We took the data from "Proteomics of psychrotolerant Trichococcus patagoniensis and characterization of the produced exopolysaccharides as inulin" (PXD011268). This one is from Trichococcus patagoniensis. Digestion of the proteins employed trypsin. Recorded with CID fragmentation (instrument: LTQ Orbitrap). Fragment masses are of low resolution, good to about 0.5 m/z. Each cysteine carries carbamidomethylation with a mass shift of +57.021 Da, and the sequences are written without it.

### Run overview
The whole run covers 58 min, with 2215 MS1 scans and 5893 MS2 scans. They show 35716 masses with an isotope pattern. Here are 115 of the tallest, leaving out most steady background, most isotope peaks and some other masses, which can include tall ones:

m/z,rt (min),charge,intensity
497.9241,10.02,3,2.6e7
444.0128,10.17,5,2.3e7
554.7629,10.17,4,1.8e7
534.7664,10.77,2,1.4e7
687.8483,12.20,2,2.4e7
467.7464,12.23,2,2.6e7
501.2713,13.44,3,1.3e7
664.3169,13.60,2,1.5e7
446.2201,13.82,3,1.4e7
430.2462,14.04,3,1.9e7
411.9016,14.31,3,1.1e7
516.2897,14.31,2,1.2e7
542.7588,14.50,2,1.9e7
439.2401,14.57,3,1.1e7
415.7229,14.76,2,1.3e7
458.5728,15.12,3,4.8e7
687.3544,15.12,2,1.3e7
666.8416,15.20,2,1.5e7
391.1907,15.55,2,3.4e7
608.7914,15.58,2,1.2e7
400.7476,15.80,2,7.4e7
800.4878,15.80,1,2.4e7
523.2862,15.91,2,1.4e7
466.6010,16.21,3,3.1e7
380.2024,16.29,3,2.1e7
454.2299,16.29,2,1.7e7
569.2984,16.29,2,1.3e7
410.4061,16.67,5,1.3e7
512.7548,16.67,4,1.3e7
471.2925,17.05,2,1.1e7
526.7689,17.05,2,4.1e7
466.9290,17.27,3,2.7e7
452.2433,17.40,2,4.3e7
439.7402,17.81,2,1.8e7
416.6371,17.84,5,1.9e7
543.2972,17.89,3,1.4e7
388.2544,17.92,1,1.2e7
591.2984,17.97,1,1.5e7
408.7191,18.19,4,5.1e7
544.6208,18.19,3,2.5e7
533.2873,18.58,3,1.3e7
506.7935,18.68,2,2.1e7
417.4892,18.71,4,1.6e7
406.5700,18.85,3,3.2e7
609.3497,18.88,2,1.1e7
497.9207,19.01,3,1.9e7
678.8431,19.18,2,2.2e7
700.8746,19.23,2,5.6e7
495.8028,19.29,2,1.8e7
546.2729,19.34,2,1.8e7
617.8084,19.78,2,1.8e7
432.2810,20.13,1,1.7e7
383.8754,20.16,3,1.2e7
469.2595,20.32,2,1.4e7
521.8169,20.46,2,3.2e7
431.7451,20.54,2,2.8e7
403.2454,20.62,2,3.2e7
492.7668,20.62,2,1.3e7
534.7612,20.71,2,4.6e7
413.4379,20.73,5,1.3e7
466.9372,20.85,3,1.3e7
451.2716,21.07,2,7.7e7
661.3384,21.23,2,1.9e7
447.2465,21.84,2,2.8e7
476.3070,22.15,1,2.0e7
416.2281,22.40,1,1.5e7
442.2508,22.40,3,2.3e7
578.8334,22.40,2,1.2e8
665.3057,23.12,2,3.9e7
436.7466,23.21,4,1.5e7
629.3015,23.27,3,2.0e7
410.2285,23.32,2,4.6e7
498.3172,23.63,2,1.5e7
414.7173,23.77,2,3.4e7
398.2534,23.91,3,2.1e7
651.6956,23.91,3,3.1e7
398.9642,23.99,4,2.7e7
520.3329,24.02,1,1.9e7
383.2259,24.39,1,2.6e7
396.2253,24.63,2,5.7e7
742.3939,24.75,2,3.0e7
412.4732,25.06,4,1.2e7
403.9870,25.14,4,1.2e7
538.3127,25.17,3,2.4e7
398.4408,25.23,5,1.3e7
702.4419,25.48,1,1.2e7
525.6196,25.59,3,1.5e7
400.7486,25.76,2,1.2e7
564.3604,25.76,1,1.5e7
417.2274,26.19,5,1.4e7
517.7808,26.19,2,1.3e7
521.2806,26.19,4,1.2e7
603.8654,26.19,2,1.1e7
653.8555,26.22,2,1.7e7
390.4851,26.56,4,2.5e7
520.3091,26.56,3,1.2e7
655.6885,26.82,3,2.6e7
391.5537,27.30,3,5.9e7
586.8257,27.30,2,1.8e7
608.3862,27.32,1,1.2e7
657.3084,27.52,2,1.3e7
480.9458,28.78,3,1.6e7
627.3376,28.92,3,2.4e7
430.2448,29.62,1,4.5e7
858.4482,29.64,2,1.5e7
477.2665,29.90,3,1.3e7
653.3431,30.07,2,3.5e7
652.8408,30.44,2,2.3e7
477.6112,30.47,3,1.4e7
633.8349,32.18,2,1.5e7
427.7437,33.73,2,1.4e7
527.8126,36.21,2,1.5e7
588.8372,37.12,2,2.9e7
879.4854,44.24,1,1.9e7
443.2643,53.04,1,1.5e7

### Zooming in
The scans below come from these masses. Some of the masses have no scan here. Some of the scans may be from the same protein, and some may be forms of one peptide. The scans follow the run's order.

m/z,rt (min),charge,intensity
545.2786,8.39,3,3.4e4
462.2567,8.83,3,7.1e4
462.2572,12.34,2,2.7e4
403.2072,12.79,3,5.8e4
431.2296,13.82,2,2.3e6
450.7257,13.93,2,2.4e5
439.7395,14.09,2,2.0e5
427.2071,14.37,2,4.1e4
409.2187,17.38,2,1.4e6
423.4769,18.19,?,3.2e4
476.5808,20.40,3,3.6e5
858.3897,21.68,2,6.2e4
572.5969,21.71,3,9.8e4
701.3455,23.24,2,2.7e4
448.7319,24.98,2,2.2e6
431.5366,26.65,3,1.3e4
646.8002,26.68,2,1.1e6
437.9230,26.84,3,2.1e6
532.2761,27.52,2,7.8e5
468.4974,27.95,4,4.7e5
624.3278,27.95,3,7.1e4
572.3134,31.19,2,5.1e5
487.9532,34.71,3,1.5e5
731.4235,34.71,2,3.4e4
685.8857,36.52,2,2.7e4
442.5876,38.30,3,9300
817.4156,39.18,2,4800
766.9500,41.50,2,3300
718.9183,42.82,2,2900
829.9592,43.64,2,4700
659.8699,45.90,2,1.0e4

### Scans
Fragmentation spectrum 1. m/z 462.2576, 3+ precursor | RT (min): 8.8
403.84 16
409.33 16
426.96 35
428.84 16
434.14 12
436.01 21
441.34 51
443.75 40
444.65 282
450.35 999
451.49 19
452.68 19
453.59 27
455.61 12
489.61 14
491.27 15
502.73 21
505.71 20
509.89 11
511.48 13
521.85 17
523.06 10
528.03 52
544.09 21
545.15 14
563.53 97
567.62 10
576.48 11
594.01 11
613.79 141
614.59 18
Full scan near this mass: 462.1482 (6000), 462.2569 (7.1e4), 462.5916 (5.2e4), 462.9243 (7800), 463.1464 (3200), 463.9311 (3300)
Peak labels: y10^2 = 528.03, y11^2 +A = 563.53, y12^2 +T = 613.79
Peptide: GTTALNAGKTVHSK (prob. 0.90)

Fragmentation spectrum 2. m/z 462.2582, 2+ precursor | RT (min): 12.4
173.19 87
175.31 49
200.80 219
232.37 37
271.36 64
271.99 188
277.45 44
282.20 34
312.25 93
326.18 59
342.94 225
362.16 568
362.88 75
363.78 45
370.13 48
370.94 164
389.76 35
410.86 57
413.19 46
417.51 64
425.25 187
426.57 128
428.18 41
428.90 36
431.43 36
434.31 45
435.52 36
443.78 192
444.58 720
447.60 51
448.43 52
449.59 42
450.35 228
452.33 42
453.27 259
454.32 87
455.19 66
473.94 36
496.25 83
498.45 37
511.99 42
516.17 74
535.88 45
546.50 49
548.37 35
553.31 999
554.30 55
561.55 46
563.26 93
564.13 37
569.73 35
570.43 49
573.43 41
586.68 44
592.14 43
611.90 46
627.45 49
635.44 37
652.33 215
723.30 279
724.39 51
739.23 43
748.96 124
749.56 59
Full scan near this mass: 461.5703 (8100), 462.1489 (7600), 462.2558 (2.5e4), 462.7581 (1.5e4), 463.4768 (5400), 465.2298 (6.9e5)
Peak labels: y2 +HR = 312.25, y3 +L = 425.25, y4 +A = 496.25, y5 +G = 553.31, y6 +V = 652.33, y7 +A = 723.30, y7^2 = 362.16, y8^2 +E = 426.57, b2 +AE = 200.80, b3 +A = 271.99, b4 +V = 370.94, b5 +G = 428.18, a2 = 173.19, precursor-18^2 = 453.27, y5 isotope = 554.30, y7 isotope = 724.39
Peptide: AEAVGALHR (prob. 0.99)

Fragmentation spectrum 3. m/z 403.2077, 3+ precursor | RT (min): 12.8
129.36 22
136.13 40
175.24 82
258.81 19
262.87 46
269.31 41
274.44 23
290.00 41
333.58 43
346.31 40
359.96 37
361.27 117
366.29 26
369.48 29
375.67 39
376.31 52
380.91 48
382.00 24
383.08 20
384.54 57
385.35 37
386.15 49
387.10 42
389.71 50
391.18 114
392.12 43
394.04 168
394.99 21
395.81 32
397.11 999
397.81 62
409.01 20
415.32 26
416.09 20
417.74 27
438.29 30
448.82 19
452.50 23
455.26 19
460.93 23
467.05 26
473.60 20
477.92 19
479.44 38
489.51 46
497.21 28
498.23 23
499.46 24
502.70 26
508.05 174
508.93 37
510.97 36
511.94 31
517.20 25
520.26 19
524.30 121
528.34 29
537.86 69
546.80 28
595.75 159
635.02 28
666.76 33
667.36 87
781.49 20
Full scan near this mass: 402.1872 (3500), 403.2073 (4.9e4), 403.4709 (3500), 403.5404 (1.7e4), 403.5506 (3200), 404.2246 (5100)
Peak labels: y1 +R = 175.24, y3 +AD = 361.27, y4 +Y = 524.30, y7 +GAE = 781.49, y7^2 = 391.18, b7-17 = 667.36, precursor-18^3 = 397.11, Imm-Y = 136.13
Peptide: QGLKGAEYADR (prob. 0.99)

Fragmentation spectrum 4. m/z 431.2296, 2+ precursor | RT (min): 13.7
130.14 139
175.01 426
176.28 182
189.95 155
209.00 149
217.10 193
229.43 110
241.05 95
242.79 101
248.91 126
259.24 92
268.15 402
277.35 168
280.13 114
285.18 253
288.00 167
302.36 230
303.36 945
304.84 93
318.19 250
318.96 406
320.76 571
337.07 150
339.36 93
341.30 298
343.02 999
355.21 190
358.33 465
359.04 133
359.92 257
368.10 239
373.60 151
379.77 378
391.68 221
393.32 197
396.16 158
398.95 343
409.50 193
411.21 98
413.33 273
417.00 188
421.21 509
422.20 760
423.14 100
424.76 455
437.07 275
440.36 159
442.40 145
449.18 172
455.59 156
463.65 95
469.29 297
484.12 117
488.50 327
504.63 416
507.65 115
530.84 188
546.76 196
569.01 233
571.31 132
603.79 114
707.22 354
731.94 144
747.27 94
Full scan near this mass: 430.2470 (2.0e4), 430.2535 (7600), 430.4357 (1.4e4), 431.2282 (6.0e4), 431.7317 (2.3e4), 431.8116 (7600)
Peak labels: nothing assigned
Peptide: unassigned

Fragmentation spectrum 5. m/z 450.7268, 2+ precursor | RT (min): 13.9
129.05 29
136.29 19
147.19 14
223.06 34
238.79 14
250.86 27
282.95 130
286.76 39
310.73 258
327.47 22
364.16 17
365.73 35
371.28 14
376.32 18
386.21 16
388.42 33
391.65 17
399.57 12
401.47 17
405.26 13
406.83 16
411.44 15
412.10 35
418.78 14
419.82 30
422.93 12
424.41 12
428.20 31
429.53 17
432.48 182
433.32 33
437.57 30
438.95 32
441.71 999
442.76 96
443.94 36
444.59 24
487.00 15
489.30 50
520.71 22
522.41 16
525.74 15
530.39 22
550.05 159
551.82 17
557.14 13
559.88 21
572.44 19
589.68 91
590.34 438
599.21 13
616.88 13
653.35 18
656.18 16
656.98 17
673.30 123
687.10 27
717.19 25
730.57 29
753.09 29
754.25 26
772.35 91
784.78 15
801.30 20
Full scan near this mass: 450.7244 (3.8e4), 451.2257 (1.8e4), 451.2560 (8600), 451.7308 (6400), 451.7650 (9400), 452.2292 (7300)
Peak labels: y5 = 489.30, y6 +T = 590.34, b3 +FYT = 412.10, y1-18 = 129.05, a2 = 282.95, precursor-18^2 = 441.71
Peptide: FYTTGSPK (prob. 0.99)

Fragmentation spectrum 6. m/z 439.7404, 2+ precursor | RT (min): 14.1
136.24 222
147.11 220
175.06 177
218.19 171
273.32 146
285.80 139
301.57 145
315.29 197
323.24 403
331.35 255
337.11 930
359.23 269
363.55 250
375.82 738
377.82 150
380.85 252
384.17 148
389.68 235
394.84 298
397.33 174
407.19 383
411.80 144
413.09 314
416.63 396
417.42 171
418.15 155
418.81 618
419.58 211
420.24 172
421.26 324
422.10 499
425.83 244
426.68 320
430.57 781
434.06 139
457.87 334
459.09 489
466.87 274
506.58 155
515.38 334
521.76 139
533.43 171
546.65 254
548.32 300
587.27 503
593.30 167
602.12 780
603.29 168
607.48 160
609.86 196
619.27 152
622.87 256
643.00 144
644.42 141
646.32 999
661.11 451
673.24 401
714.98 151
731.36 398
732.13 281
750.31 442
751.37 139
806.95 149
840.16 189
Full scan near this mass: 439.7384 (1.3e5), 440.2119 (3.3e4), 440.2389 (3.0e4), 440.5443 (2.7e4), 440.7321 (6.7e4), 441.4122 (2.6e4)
Peak labels: y1 +K = 147.11, y2 +A = 218.19, y4 +QL = 459.09, y5 +Q = 587.27, y6 +Y = 750.31, y6^2 = 375.82, b4 = 420.24, b6 +QL = 661.11, precursor-18^2 = 430.57, y6 isotope = 751.37
Peptide: AGYQQLAK (prob. 0.99)

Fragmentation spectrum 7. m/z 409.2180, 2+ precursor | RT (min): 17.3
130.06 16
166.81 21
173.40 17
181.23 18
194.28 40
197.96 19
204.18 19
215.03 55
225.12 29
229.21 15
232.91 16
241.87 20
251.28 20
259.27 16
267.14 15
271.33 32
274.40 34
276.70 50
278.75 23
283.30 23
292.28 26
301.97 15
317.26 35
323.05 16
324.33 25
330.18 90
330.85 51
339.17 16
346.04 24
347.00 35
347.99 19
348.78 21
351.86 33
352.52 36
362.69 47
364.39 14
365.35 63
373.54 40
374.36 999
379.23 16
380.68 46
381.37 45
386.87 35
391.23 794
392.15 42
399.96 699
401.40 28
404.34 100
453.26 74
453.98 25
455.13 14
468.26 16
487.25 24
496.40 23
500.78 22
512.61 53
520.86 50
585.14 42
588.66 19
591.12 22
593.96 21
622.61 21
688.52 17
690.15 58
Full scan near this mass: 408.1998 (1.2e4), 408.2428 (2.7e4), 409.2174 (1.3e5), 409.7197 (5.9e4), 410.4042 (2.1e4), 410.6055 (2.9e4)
Peak labels: nothing assigned
Peptide: none found

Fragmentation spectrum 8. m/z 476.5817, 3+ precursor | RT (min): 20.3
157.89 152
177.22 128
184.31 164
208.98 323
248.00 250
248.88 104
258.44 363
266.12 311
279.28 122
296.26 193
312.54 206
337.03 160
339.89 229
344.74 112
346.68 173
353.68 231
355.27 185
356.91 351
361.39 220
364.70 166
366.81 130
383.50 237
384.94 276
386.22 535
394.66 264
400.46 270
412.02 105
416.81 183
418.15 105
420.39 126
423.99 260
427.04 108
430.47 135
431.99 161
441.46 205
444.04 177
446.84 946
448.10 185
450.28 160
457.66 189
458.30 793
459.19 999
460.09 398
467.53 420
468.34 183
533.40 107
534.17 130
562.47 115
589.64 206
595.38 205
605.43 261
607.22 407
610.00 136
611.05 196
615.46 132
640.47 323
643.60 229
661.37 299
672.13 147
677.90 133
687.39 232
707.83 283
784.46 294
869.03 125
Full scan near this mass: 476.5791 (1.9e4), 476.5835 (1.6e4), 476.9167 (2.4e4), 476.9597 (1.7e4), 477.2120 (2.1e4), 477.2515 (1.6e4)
Peak labels: nothing assigned
Peptide: no reliable match

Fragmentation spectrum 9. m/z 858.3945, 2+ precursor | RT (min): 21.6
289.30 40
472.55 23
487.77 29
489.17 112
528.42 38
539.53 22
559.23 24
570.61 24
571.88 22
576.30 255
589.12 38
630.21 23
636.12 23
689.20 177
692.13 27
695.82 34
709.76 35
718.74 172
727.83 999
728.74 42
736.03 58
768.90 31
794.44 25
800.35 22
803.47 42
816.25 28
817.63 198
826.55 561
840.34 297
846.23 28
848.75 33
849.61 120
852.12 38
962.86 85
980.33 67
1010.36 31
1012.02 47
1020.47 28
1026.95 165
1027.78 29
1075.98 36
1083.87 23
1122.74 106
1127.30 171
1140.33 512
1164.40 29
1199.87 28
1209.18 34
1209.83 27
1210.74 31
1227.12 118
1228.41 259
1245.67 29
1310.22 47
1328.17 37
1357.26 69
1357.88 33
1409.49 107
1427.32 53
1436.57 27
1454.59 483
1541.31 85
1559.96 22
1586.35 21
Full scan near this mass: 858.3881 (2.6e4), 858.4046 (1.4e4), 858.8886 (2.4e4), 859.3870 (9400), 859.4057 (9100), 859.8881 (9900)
Peak labels: y4 = 489.17, y5 +S = 576.30, y6 +L = 689.20, y7 +Y = 852.12, y8 +Q = 980.33, y9 +M[Oxidation] = 1127.30, y10 +T = 1228.41, y12 +PE = 1454.59, y12^2 = 727.83, b5 = 589.12, b6 +M[Oxidation] = 736.03, b8 +QY = 1026.95, b9 +L = 1140.33, b10 +S = 1227.12, b11 +T = 1328.17, b12 +V = 1427.32, b13 +N = 1541.31, y5-17 = 559.23, y12-18 = 1436.57, y12-18^2 = 718.74, b5-17 = 571.88, b7-18 = 846.23, b10-18 = 1209.18, b11-18 = 1310.22, b12-18 = 1409.49, b8 isotope = 1027.78
Peptide: M[Oxidation]NPETM[Oxidation]QYLSTVNR (prob. 0.99)

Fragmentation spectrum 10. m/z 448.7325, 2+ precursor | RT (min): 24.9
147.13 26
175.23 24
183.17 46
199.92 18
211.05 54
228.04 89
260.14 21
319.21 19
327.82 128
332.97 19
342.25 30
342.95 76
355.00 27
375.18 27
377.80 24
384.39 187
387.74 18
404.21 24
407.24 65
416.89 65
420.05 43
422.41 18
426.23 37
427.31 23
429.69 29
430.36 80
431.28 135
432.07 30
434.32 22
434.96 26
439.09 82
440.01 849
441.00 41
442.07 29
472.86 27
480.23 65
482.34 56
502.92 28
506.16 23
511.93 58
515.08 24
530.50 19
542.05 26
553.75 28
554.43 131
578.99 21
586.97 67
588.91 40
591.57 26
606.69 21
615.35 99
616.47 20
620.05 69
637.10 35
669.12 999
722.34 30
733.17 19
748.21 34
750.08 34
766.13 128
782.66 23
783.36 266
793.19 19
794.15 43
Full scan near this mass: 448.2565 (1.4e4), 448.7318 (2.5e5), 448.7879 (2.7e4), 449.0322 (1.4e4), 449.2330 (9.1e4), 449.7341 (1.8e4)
Peak labels: y1 +K = 147.13, y2 +L = 260.14, y3 +M[Oxidation] = 407.24, y4 +F = 554.43, y5 +D = 669.12, y6 +N = 783.36, b2 +LN = 228.04, b5 +DFM[Oxidation] = 637.10, b2-17 = 211.05, precursor-18^2 = 440.01
Peptide: LNDFM[Oxidation]LK (prob. 0.99)

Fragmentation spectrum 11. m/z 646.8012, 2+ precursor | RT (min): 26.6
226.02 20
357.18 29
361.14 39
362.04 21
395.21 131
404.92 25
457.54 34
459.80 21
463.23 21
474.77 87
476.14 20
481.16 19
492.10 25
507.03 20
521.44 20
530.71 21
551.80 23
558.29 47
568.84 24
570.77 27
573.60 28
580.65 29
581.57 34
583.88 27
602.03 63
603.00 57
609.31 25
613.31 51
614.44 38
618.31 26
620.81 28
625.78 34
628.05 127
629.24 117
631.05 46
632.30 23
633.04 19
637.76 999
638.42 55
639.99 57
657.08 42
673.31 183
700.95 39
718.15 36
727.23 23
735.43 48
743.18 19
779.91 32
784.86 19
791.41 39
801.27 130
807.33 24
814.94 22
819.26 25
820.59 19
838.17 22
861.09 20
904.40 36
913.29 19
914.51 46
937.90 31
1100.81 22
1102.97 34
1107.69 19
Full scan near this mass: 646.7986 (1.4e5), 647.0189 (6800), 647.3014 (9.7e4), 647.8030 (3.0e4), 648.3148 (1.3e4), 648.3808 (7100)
Peak labels: y3 +GYR = 395.21, y4 +Y = 558.29, y5 +D = 673.31, y6 +Q = 801.27, y7 +L = 914.51, b6 = 735.43, b3-18 = 361.14, precursor-18^2 = 637.76
Peptide: QSYLQDYGYR (prob. 0.99)

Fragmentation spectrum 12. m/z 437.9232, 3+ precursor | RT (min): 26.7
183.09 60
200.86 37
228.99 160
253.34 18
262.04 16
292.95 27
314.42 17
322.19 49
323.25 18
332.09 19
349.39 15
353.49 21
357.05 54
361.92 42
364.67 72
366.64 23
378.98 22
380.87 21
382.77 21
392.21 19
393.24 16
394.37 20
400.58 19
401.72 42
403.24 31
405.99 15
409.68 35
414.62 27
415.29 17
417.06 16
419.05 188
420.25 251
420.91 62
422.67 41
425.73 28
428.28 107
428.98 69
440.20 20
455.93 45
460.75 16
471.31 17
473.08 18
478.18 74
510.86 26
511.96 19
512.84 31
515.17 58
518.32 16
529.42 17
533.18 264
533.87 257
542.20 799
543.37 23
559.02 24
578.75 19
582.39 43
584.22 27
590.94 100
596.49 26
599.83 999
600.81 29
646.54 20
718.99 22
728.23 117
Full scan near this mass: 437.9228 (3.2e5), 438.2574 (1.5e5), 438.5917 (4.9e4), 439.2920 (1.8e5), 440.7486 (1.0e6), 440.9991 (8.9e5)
Peak labels: y6 = 728.23, y6^2 = 364.67, y8^2 +VK = 478.18, y9^2 +Q = 542.20, y10^2 +D = 599.83, b2 +ID = 228.99, b3 +Q = 357.05, b5 +VK = 584.22, y9-18^2 = 533.18, y10-18^2 = 590.94, y7-17^2 or y7-18^2 = 420.25
Peptide: IDQVKPEELLK (prob. 0.99)

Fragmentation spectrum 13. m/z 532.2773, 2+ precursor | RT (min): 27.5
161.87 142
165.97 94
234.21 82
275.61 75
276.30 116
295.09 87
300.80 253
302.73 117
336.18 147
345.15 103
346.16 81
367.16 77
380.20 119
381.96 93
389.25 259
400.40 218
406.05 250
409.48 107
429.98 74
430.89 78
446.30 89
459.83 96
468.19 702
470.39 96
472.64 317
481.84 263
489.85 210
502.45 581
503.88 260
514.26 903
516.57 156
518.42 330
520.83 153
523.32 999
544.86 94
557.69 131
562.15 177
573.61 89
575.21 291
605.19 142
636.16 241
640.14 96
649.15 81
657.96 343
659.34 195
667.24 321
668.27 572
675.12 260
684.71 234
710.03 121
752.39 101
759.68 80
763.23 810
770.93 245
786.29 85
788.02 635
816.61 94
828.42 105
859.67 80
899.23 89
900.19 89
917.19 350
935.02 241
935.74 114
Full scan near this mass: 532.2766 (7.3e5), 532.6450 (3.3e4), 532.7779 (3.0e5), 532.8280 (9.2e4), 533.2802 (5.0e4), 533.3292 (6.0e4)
Peak labels: y5 = 649.15, y6 +N = 763.23, y8^2 +GD = 468.19, b4 = 300.80, b6 +NF = 562.15, b7 +I = 675.12, b8 +L = 788.02, b9 +E = 917.19, b9-18 = 899.23, b9-17 = 900.19, precursor-18^2 = 523.32
Peptide: GAGDNFILEK (prob. 0.99)

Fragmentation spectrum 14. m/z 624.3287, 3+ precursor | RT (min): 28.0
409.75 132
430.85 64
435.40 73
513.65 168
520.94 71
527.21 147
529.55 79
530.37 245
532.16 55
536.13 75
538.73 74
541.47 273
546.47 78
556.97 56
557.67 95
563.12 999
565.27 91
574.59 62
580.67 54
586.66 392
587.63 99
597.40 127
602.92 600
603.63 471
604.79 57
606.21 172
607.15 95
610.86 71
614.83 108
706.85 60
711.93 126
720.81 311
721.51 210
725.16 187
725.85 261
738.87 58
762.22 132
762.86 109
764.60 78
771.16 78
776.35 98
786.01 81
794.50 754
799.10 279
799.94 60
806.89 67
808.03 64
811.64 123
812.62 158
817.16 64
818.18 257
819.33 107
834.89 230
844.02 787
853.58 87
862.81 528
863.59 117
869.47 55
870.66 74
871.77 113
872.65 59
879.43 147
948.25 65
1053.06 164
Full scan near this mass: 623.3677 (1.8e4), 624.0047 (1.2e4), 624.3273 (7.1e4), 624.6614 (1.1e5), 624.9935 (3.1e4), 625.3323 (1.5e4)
Peak labels: y4 = 520.94, y7 +PSI = 818.18, y7^2 = 409.75, y10^2 +NHH = 603.63, y12^2 +SF = 720.81, y13^2 +M[Oxidation] = 794.50, y14^2 +V = 844.02, y14^3 = 563.12, y15^2 +A = 879.43, y15^3 = 586.66, b9^2 = 527.21, b13^2 = 725.16, b14^2 +F = 799.10, b15^2 +Q = 862.81, b7-17 = 762.22, y7 isotope = 819.33
Peptide: LAVM[Oxidation]SFNHHPSIVFQK (prob. 0.99)

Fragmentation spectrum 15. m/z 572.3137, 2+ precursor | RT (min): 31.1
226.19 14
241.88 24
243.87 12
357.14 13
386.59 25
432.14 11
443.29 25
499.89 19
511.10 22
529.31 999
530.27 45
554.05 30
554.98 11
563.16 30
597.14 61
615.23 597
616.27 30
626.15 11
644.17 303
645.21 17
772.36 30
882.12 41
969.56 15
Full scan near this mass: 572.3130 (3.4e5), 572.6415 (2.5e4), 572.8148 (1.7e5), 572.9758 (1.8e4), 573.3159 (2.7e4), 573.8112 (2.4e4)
Peak labels: y4 = 432.14, y5 +P = 529.31, y6 +D = 644.17, y7 +K = 772.36, y7^2 = 386.59, y8^2 +L = 443.29, b5 = 615.23, y5-18 = 511.10, b2-17 = 241.88, b5-18 = 597.14, precursor-18^2 = 563.16, y5 isotope = 530.27, b5 isotope = 616.27, y6 isotope = 645.21
Peptide: [Gln->pyro-Glu]-QFLKDPGLSR (prob. 0.99)

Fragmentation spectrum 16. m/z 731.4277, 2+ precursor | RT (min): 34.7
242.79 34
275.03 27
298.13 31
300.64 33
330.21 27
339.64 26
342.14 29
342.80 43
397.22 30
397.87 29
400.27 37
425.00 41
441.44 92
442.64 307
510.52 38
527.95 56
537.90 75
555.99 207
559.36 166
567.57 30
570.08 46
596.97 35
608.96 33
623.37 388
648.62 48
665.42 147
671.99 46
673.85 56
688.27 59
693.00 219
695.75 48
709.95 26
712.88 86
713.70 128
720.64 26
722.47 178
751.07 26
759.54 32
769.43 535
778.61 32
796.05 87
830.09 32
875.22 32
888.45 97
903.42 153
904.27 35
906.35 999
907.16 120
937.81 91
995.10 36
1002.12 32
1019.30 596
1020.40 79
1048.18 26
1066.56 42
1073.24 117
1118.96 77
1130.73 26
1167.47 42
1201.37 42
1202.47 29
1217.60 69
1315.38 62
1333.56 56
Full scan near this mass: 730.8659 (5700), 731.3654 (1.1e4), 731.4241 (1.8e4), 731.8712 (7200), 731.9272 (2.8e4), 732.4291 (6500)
Peak labels: y8 = 769.43, y9 +H = 906.35, y10 +I = 1019.30, y12^2 +LL = 623.37, b5 = 555.99, b6 +H = 693.00, b8 +PI = 903.42, b10 +GL = 1073.24, b12 +GA = 1201.37, b13 +N = 1315.38, y2-18 = 242.79, b4-18 = 425.00, a8 = 875.22, precursor-18^2 = 722.47, b8 isotope = 904.27, y9 isotope = 907.16, y10 isotope = 1020.40, b12 isotope = 1202.47
Peptide: TDLLIHPIGLGANK (prob. 0.99)

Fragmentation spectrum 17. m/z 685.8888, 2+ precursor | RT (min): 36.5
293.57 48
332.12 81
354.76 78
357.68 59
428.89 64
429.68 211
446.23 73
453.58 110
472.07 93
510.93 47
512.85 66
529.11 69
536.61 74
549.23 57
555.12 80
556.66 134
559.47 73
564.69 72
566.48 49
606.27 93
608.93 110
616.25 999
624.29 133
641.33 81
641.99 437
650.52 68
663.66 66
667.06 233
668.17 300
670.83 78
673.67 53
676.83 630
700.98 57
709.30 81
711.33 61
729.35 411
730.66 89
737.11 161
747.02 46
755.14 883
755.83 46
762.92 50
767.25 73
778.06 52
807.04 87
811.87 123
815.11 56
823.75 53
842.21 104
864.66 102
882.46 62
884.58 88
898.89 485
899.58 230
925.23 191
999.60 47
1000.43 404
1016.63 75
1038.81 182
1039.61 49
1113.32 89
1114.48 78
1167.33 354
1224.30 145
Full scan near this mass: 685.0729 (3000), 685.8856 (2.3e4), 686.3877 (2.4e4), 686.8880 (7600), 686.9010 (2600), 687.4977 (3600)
Peak labels: y4 = 332.12, y7 +GLN = 616.25, y8 +I = 729.35, y9 +L = 842.21, y11 +TG = 1000.43, y12 +L = 1113.32, b5 = 472.07, b6 +G = 529.11, b7 +L = 641.99, b8 +I = 755.14, b10 +GL = 925.23, b13 +NGA = 1167.33, b14 +G = 1224.30, y5-17 = 428.89, y14-18^2 = 641.33, b6-18 = 510.93, b8-18 = 737.11, precursor-18^2 = 676.83, y12 isotope = 1114.48
Peptide: AGELTGLIGLNGAGK (prob. 0.99)

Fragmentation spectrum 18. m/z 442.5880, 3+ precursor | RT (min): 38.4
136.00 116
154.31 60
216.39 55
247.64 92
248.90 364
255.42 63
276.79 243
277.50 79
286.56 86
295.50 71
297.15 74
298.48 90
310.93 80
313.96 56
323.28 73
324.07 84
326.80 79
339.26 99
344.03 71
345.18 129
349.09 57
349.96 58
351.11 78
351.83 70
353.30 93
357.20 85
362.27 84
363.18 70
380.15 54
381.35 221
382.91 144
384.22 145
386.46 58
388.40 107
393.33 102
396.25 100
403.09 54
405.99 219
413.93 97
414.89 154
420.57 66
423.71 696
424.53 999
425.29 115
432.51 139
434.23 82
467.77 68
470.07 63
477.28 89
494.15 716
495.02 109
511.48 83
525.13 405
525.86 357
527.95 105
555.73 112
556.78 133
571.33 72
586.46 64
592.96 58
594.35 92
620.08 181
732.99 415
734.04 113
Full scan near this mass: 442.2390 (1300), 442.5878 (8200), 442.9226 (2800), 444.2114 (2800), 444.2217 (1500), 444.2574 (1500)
Peak labels: y4 = 494.15, y4^2 = 247.64, y5^2 +V = 297.15, y9^2 = 525.13, b2 +YI = 276.79, b5 +VDE = 620.08, b6 +L = 732.99, a2 = 248.90, y4 isotope = 495.02, b6 isotope = 734.04
Peptide: YIVDELVPHIK (prob. 0.90)

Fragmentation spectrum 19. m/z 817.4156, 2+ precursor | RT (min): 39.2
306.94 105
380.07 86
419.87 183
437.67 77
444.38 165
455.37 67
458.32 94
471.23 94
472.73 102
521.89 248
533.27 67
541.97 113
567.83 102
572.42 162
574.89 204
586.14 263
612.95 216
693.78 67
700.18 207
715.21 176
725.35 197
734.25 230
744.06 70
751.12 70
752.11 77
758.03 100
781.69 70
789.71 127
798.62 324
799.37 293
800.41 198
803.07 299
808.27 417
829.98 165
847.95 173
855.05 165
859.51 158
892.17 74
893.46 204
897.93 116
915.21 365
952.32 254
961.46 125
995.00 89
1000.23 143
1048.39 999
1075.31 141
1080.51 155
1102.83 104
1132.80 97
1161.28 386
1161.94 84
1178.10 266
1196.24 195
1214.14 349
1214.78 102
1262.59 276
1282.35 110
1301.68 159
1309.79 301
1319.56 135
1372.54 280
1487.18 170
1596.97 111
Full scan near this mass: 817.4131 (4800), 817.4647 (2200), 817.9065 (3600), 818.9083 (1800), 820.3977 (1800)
Peak labels: y2 +CK = 306.94, y3 +L = 419.87, y4 +I = 533.27, y8 = 961.46, y9 +S = 1048.39, y10 +I = 1161.28, y11 +T = 1262.59, y12 +G = 1319.56, y14^2 +DQ = 781.69, b9 = 915.21, b12 +DAI = 1214.14, b12-18 = 1196.24, b6 or y5-18 = 586.14, precursor-18^2 = 808.27
Peptide: ADQGTISIEDAILCK (prob. 0.99)

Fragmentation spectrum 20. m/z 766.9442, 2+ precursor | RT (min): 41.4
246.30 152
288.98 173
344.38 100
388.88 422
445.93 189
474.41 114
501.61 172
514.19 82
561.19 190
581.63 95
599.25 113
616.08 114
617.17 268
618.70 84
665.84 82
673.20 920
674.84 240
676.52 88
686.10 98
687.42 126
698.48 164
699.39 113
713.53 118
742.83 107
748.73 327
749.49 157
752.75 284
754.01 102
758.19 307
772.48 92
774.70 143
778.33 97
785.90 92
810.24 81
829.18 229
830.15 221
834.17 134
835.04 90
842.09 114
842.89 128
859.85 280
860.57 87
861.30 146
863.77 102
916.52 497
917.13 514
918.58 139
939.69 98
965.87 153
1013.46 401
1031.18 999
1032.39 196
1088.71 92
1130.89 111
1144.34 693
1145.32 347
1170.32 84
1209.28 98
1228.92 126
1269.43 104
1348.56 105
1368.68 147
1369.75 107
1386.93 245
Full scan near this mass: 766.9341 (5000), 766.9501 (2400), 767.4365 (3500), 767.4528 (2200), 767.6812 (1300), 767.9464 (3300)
Peak labels: y4 = 445.93, y6 +GL = 616.08, y7 +G = 673.20, y9 +GV = 829.18, y10 +S = 916.52, y11 +D = 1031.18, y12 +I = 1144.34, y14 +GF = 1348.56, y14^2 = 674.84, b4 = 388.88, b6 +ID = 617.17, b10 = 917.13, b7-18 = 686.10, b9-18 = 842.09, b13-18 = 1170.32, b14-18 = 1269.43, y12 isotope = 1145.32
Peptide: AIGFIDSGVGGLTVVK (prob. 0.99)

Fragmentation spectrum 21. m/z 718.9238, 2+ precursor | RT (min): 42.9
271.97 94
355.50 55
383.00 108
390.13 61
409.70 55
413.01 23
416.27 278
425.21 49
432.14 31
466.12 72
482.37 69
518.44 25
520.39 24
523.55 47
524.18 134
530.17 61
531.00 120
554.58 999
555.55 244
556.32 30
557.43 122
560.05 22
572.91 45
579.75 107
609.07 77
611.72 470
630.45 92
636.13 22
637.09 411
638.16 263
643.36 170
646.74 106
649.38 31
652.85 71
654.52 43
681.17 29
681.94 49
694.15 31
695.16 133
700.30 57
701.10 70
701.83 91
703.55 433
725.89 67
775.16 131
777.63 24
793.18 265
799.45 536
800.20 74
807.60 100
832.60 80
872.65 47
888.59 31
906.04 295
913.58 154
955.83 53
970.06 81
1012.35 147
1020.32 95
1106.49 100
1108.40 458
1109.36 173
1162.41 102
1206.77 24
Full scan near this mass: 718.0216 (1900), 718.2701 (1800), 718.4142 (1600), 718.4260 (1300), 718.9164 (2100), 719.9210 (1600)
Peak labels: y4 = 416.27, y5 +N = 530.17, y6 +I = 643.36, y8 +GV = 799.45, y11 +PVI = 1108.40, y11^2 = 554.58, y12^2 +I = 611.72, b4 = 425.21, b5 +V = 524.18, b6 +I = 637.09, b7 +G = 694.15, b8 +V = 793.18, b10 +IN = 1020.32, b9-18 = 888.59, y11 isotope = 1109.36
Peptide: VDIPVIGVINPGSR via the M+1 peak (prob. 0.99)

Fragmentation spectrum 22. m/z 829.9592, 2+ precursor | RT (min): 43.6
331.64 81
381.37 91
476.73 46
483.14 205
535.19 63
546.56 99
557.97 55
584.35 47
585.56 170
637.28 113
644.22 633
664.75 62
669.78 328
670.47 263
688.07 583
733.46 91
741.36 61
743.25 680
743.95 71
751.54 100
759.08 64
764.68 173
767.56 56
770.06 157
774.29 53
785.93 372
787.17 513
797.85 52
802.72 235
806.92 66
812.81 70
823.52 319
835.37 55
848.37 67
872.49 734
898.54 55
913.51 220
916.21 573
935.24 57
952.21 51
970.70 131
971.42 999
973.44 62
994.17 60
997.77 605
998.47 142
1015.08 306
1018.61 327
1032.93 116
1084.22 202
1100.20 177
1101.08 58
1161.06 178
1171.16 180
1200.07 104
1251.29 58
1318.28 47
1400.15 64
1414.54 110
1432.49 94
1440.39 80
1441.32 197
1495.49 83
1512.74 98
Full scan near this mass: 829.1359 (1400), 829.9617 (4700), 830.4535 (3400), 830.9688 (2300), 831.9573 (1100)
Peak labels: y6 = 644.22, y7 +V = 743.25, y8 +E = 872.49, y9 +V = 971.42, y10 +I = 1084.22, y11 +S = 1171.16, y12 +F = 1318.28, y13 +N = 1432.49, b6 = 688.07, b7 +V = 787.17, b8 +E = 916.21, b13 = 1441.32, b14 +A = 1512.74, y13-18 = 1414.54, b5-17 = 557.97, b7-17 = 770.06, b14-17 = 1495.49
Peptide: ILNFSIVEVPEEAAK (prob. 0.99)

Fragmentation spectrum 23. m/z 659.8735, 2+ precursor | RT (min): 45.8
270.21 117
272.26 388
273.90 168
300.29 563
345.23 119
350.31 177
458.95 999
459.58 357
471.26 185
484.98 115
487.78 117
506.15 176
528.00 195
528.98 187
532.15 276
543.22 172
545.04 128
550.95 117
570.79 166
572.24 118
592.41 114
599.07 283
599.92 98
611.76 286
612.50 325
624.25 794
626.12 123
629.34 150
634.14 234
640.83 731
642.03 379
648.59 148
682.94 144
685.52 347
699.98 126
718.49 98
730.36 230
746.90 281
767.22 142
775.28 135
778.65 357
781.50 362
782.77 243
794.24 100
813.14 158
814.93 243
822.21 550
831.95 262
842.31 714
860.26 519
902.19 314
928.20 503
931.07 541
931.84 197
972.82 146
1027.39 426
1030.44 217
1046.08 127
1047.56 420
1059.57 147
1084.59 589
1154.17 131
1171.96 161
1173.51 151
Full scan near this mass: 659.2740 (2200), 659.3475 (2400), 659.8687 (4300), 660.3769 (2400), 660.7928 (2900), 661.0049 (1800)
Peak labels: y4 = 458.95, y5 +I = 572.24, y6 +L = 685.52, y7 +Q = 813.14, y8 +D = 928.20, y9 +V = 1027.39, y10 +G = 1084.59, b5 = 506.15, b6 +Q = 634.14, b8 +LI = 860.26, b3-18 = 273.90, b8-18 = 842.31
Peptide: FSGVDQLIAQLK (prob. 0.99)

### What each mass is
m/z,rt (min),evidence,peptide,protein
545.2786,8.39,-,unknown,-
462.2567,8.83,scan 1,GTTALNAGKTVHSK,GntR family transcriptional regulator (A0A2T5IDS7)
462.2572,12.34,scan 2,AEAVGALHR,Aryl-alcohol dehydrogenase-like predicted oxidoreductase (A0A2T5I8X1)
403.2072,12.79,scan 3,QGLKGAEYADR,Amino acid ABC transporter ATP-binding protein (PAAT family) (A0A2T5IR73)
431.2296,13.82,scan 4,unknown,-
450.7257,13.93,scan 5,FYTTGSPK,murI
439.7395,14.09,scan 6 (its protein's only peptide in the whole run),AGYQQLAK,tmk (rests on one peptide)
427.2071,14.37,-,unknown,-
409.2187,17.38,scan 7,unknown,-
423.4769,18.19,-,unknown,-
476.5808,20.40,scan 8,unknown,-
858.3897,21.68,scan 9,M[Oxidation]NPETM[Oxidation]QYLSTVNR,Riboflavin biosynthesis protein (A0A2T5ILN9)
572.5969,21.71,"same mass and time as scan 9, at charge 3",M[Oxidation]NPETM[Oxidation]QYLSTVNR,Riboflavin biosynthesis protein (A0A2T5ILN9)
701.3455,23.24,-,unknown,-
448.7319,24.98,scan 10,LNDFM[Oxidation]LK,era
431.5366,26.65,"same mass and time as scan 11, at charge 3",QSYLQDYGYR,era
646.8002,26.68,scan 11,QSYLQDYGYR,era
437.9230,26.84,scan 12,IDQVKPEELLK,era
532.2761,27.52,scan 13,GAGDNFILEK,era
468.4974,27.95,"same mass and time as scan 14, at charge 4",LAVM[Oxidation]SFNHHPSIVFQK,Riboflavin biosynthesis protein (A0A2T5ILN9)
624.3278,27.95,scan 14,LAVM[Oxidation]SFNHHPSIVFQK,Riboflavin biosynthesis protein (A0A2T5ILN9)
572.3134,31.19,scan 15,[Gln->pyro-Glu]-QFLKDPGLSR,Uracil permease (A0A2T5IPP9)
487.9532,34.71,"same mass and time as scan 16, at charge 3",TDLLIHPIGLGANK,Aryl-alcohol dehydrogenase-like predicted oxidoreductase (A0A2T5I8X1)
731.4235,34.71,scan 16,TDLLIHPIGLGANK,Aryl-alcohol dehydrogenase-like predicted oxidoreductase (A0A2T5I8X1)
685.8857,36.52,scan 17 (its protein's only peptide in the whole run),AGELTGLIGLNGAGK,ABC-2 type transport system ATP-binding protein (A0A2T5IQV8) (rests on one peptide)
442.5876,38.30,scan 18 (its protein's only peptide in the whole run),YIVDELVPHIK,Esterase/lipase superfamily enzyme (A0A2T5INJ4) (rests on one peptide)
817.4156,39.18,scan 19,ADQGTISIEDAILCK,Amino acid ABC transporter ATP-binding protein (PAAT family) (A0A2T5IR73)
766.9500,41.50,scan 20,AIGFIDSGVGGLTVVK,murI
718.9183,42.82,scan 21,VDIPVIGVINPGSR via the M+1 peak,murI
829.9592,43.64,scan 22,ILNFSIVEVPEEAAK,GntR family transcriptional regulator (A0A2T5IDS7)
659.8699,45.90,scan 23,FSGVDQLIAQLK,Riboflavin biosynthesis protein (A0A2T5ILN9)

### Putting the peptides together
- Scans 1 and 22: 2 peptides of GntR family transcriptional regulator (C8U37_1196, A0A2T5IDS7). These scans cover residues 85-113 of its 237 residues.
- Scans 2 and 16: 2 peptides of Aryl-alcohol dehydrogenase-like predicted oxidoreductase (C8U37_1303, A0A2T5I8X1). These scans cover residues 10-23 and 134-142 of its 315 residues.
- Scans 3 and 19: 2 peptides of Amino acid ABC transporter ATP-binding protein (PAAT family) (C8U37_101160, A0A2T5IR73). These scans cover residues 54-79 of its 226 residues.
- Scans 5, 20 and 21: 3 peptides of Glutamate racemase (murI, A0A2T5IKJ9). These scans cover residues 5-20, 88-101 and 238-245 of its 274 residues.
- Scans 9, 14 and 23: 3 peptides of Riboflavin biosynthesis protein (C8U37_10799, A0A2T5ILN9). These scans cover residues 52-81 and 289-300 of its 320 residues.
- Scans 10, 11, 12 and 13: 4 peptides of GTPase Era (era, A0A2T5IKB9). These scans cover residues 74-80, 103-112, 127-137 and 289-298 of its 303 residues.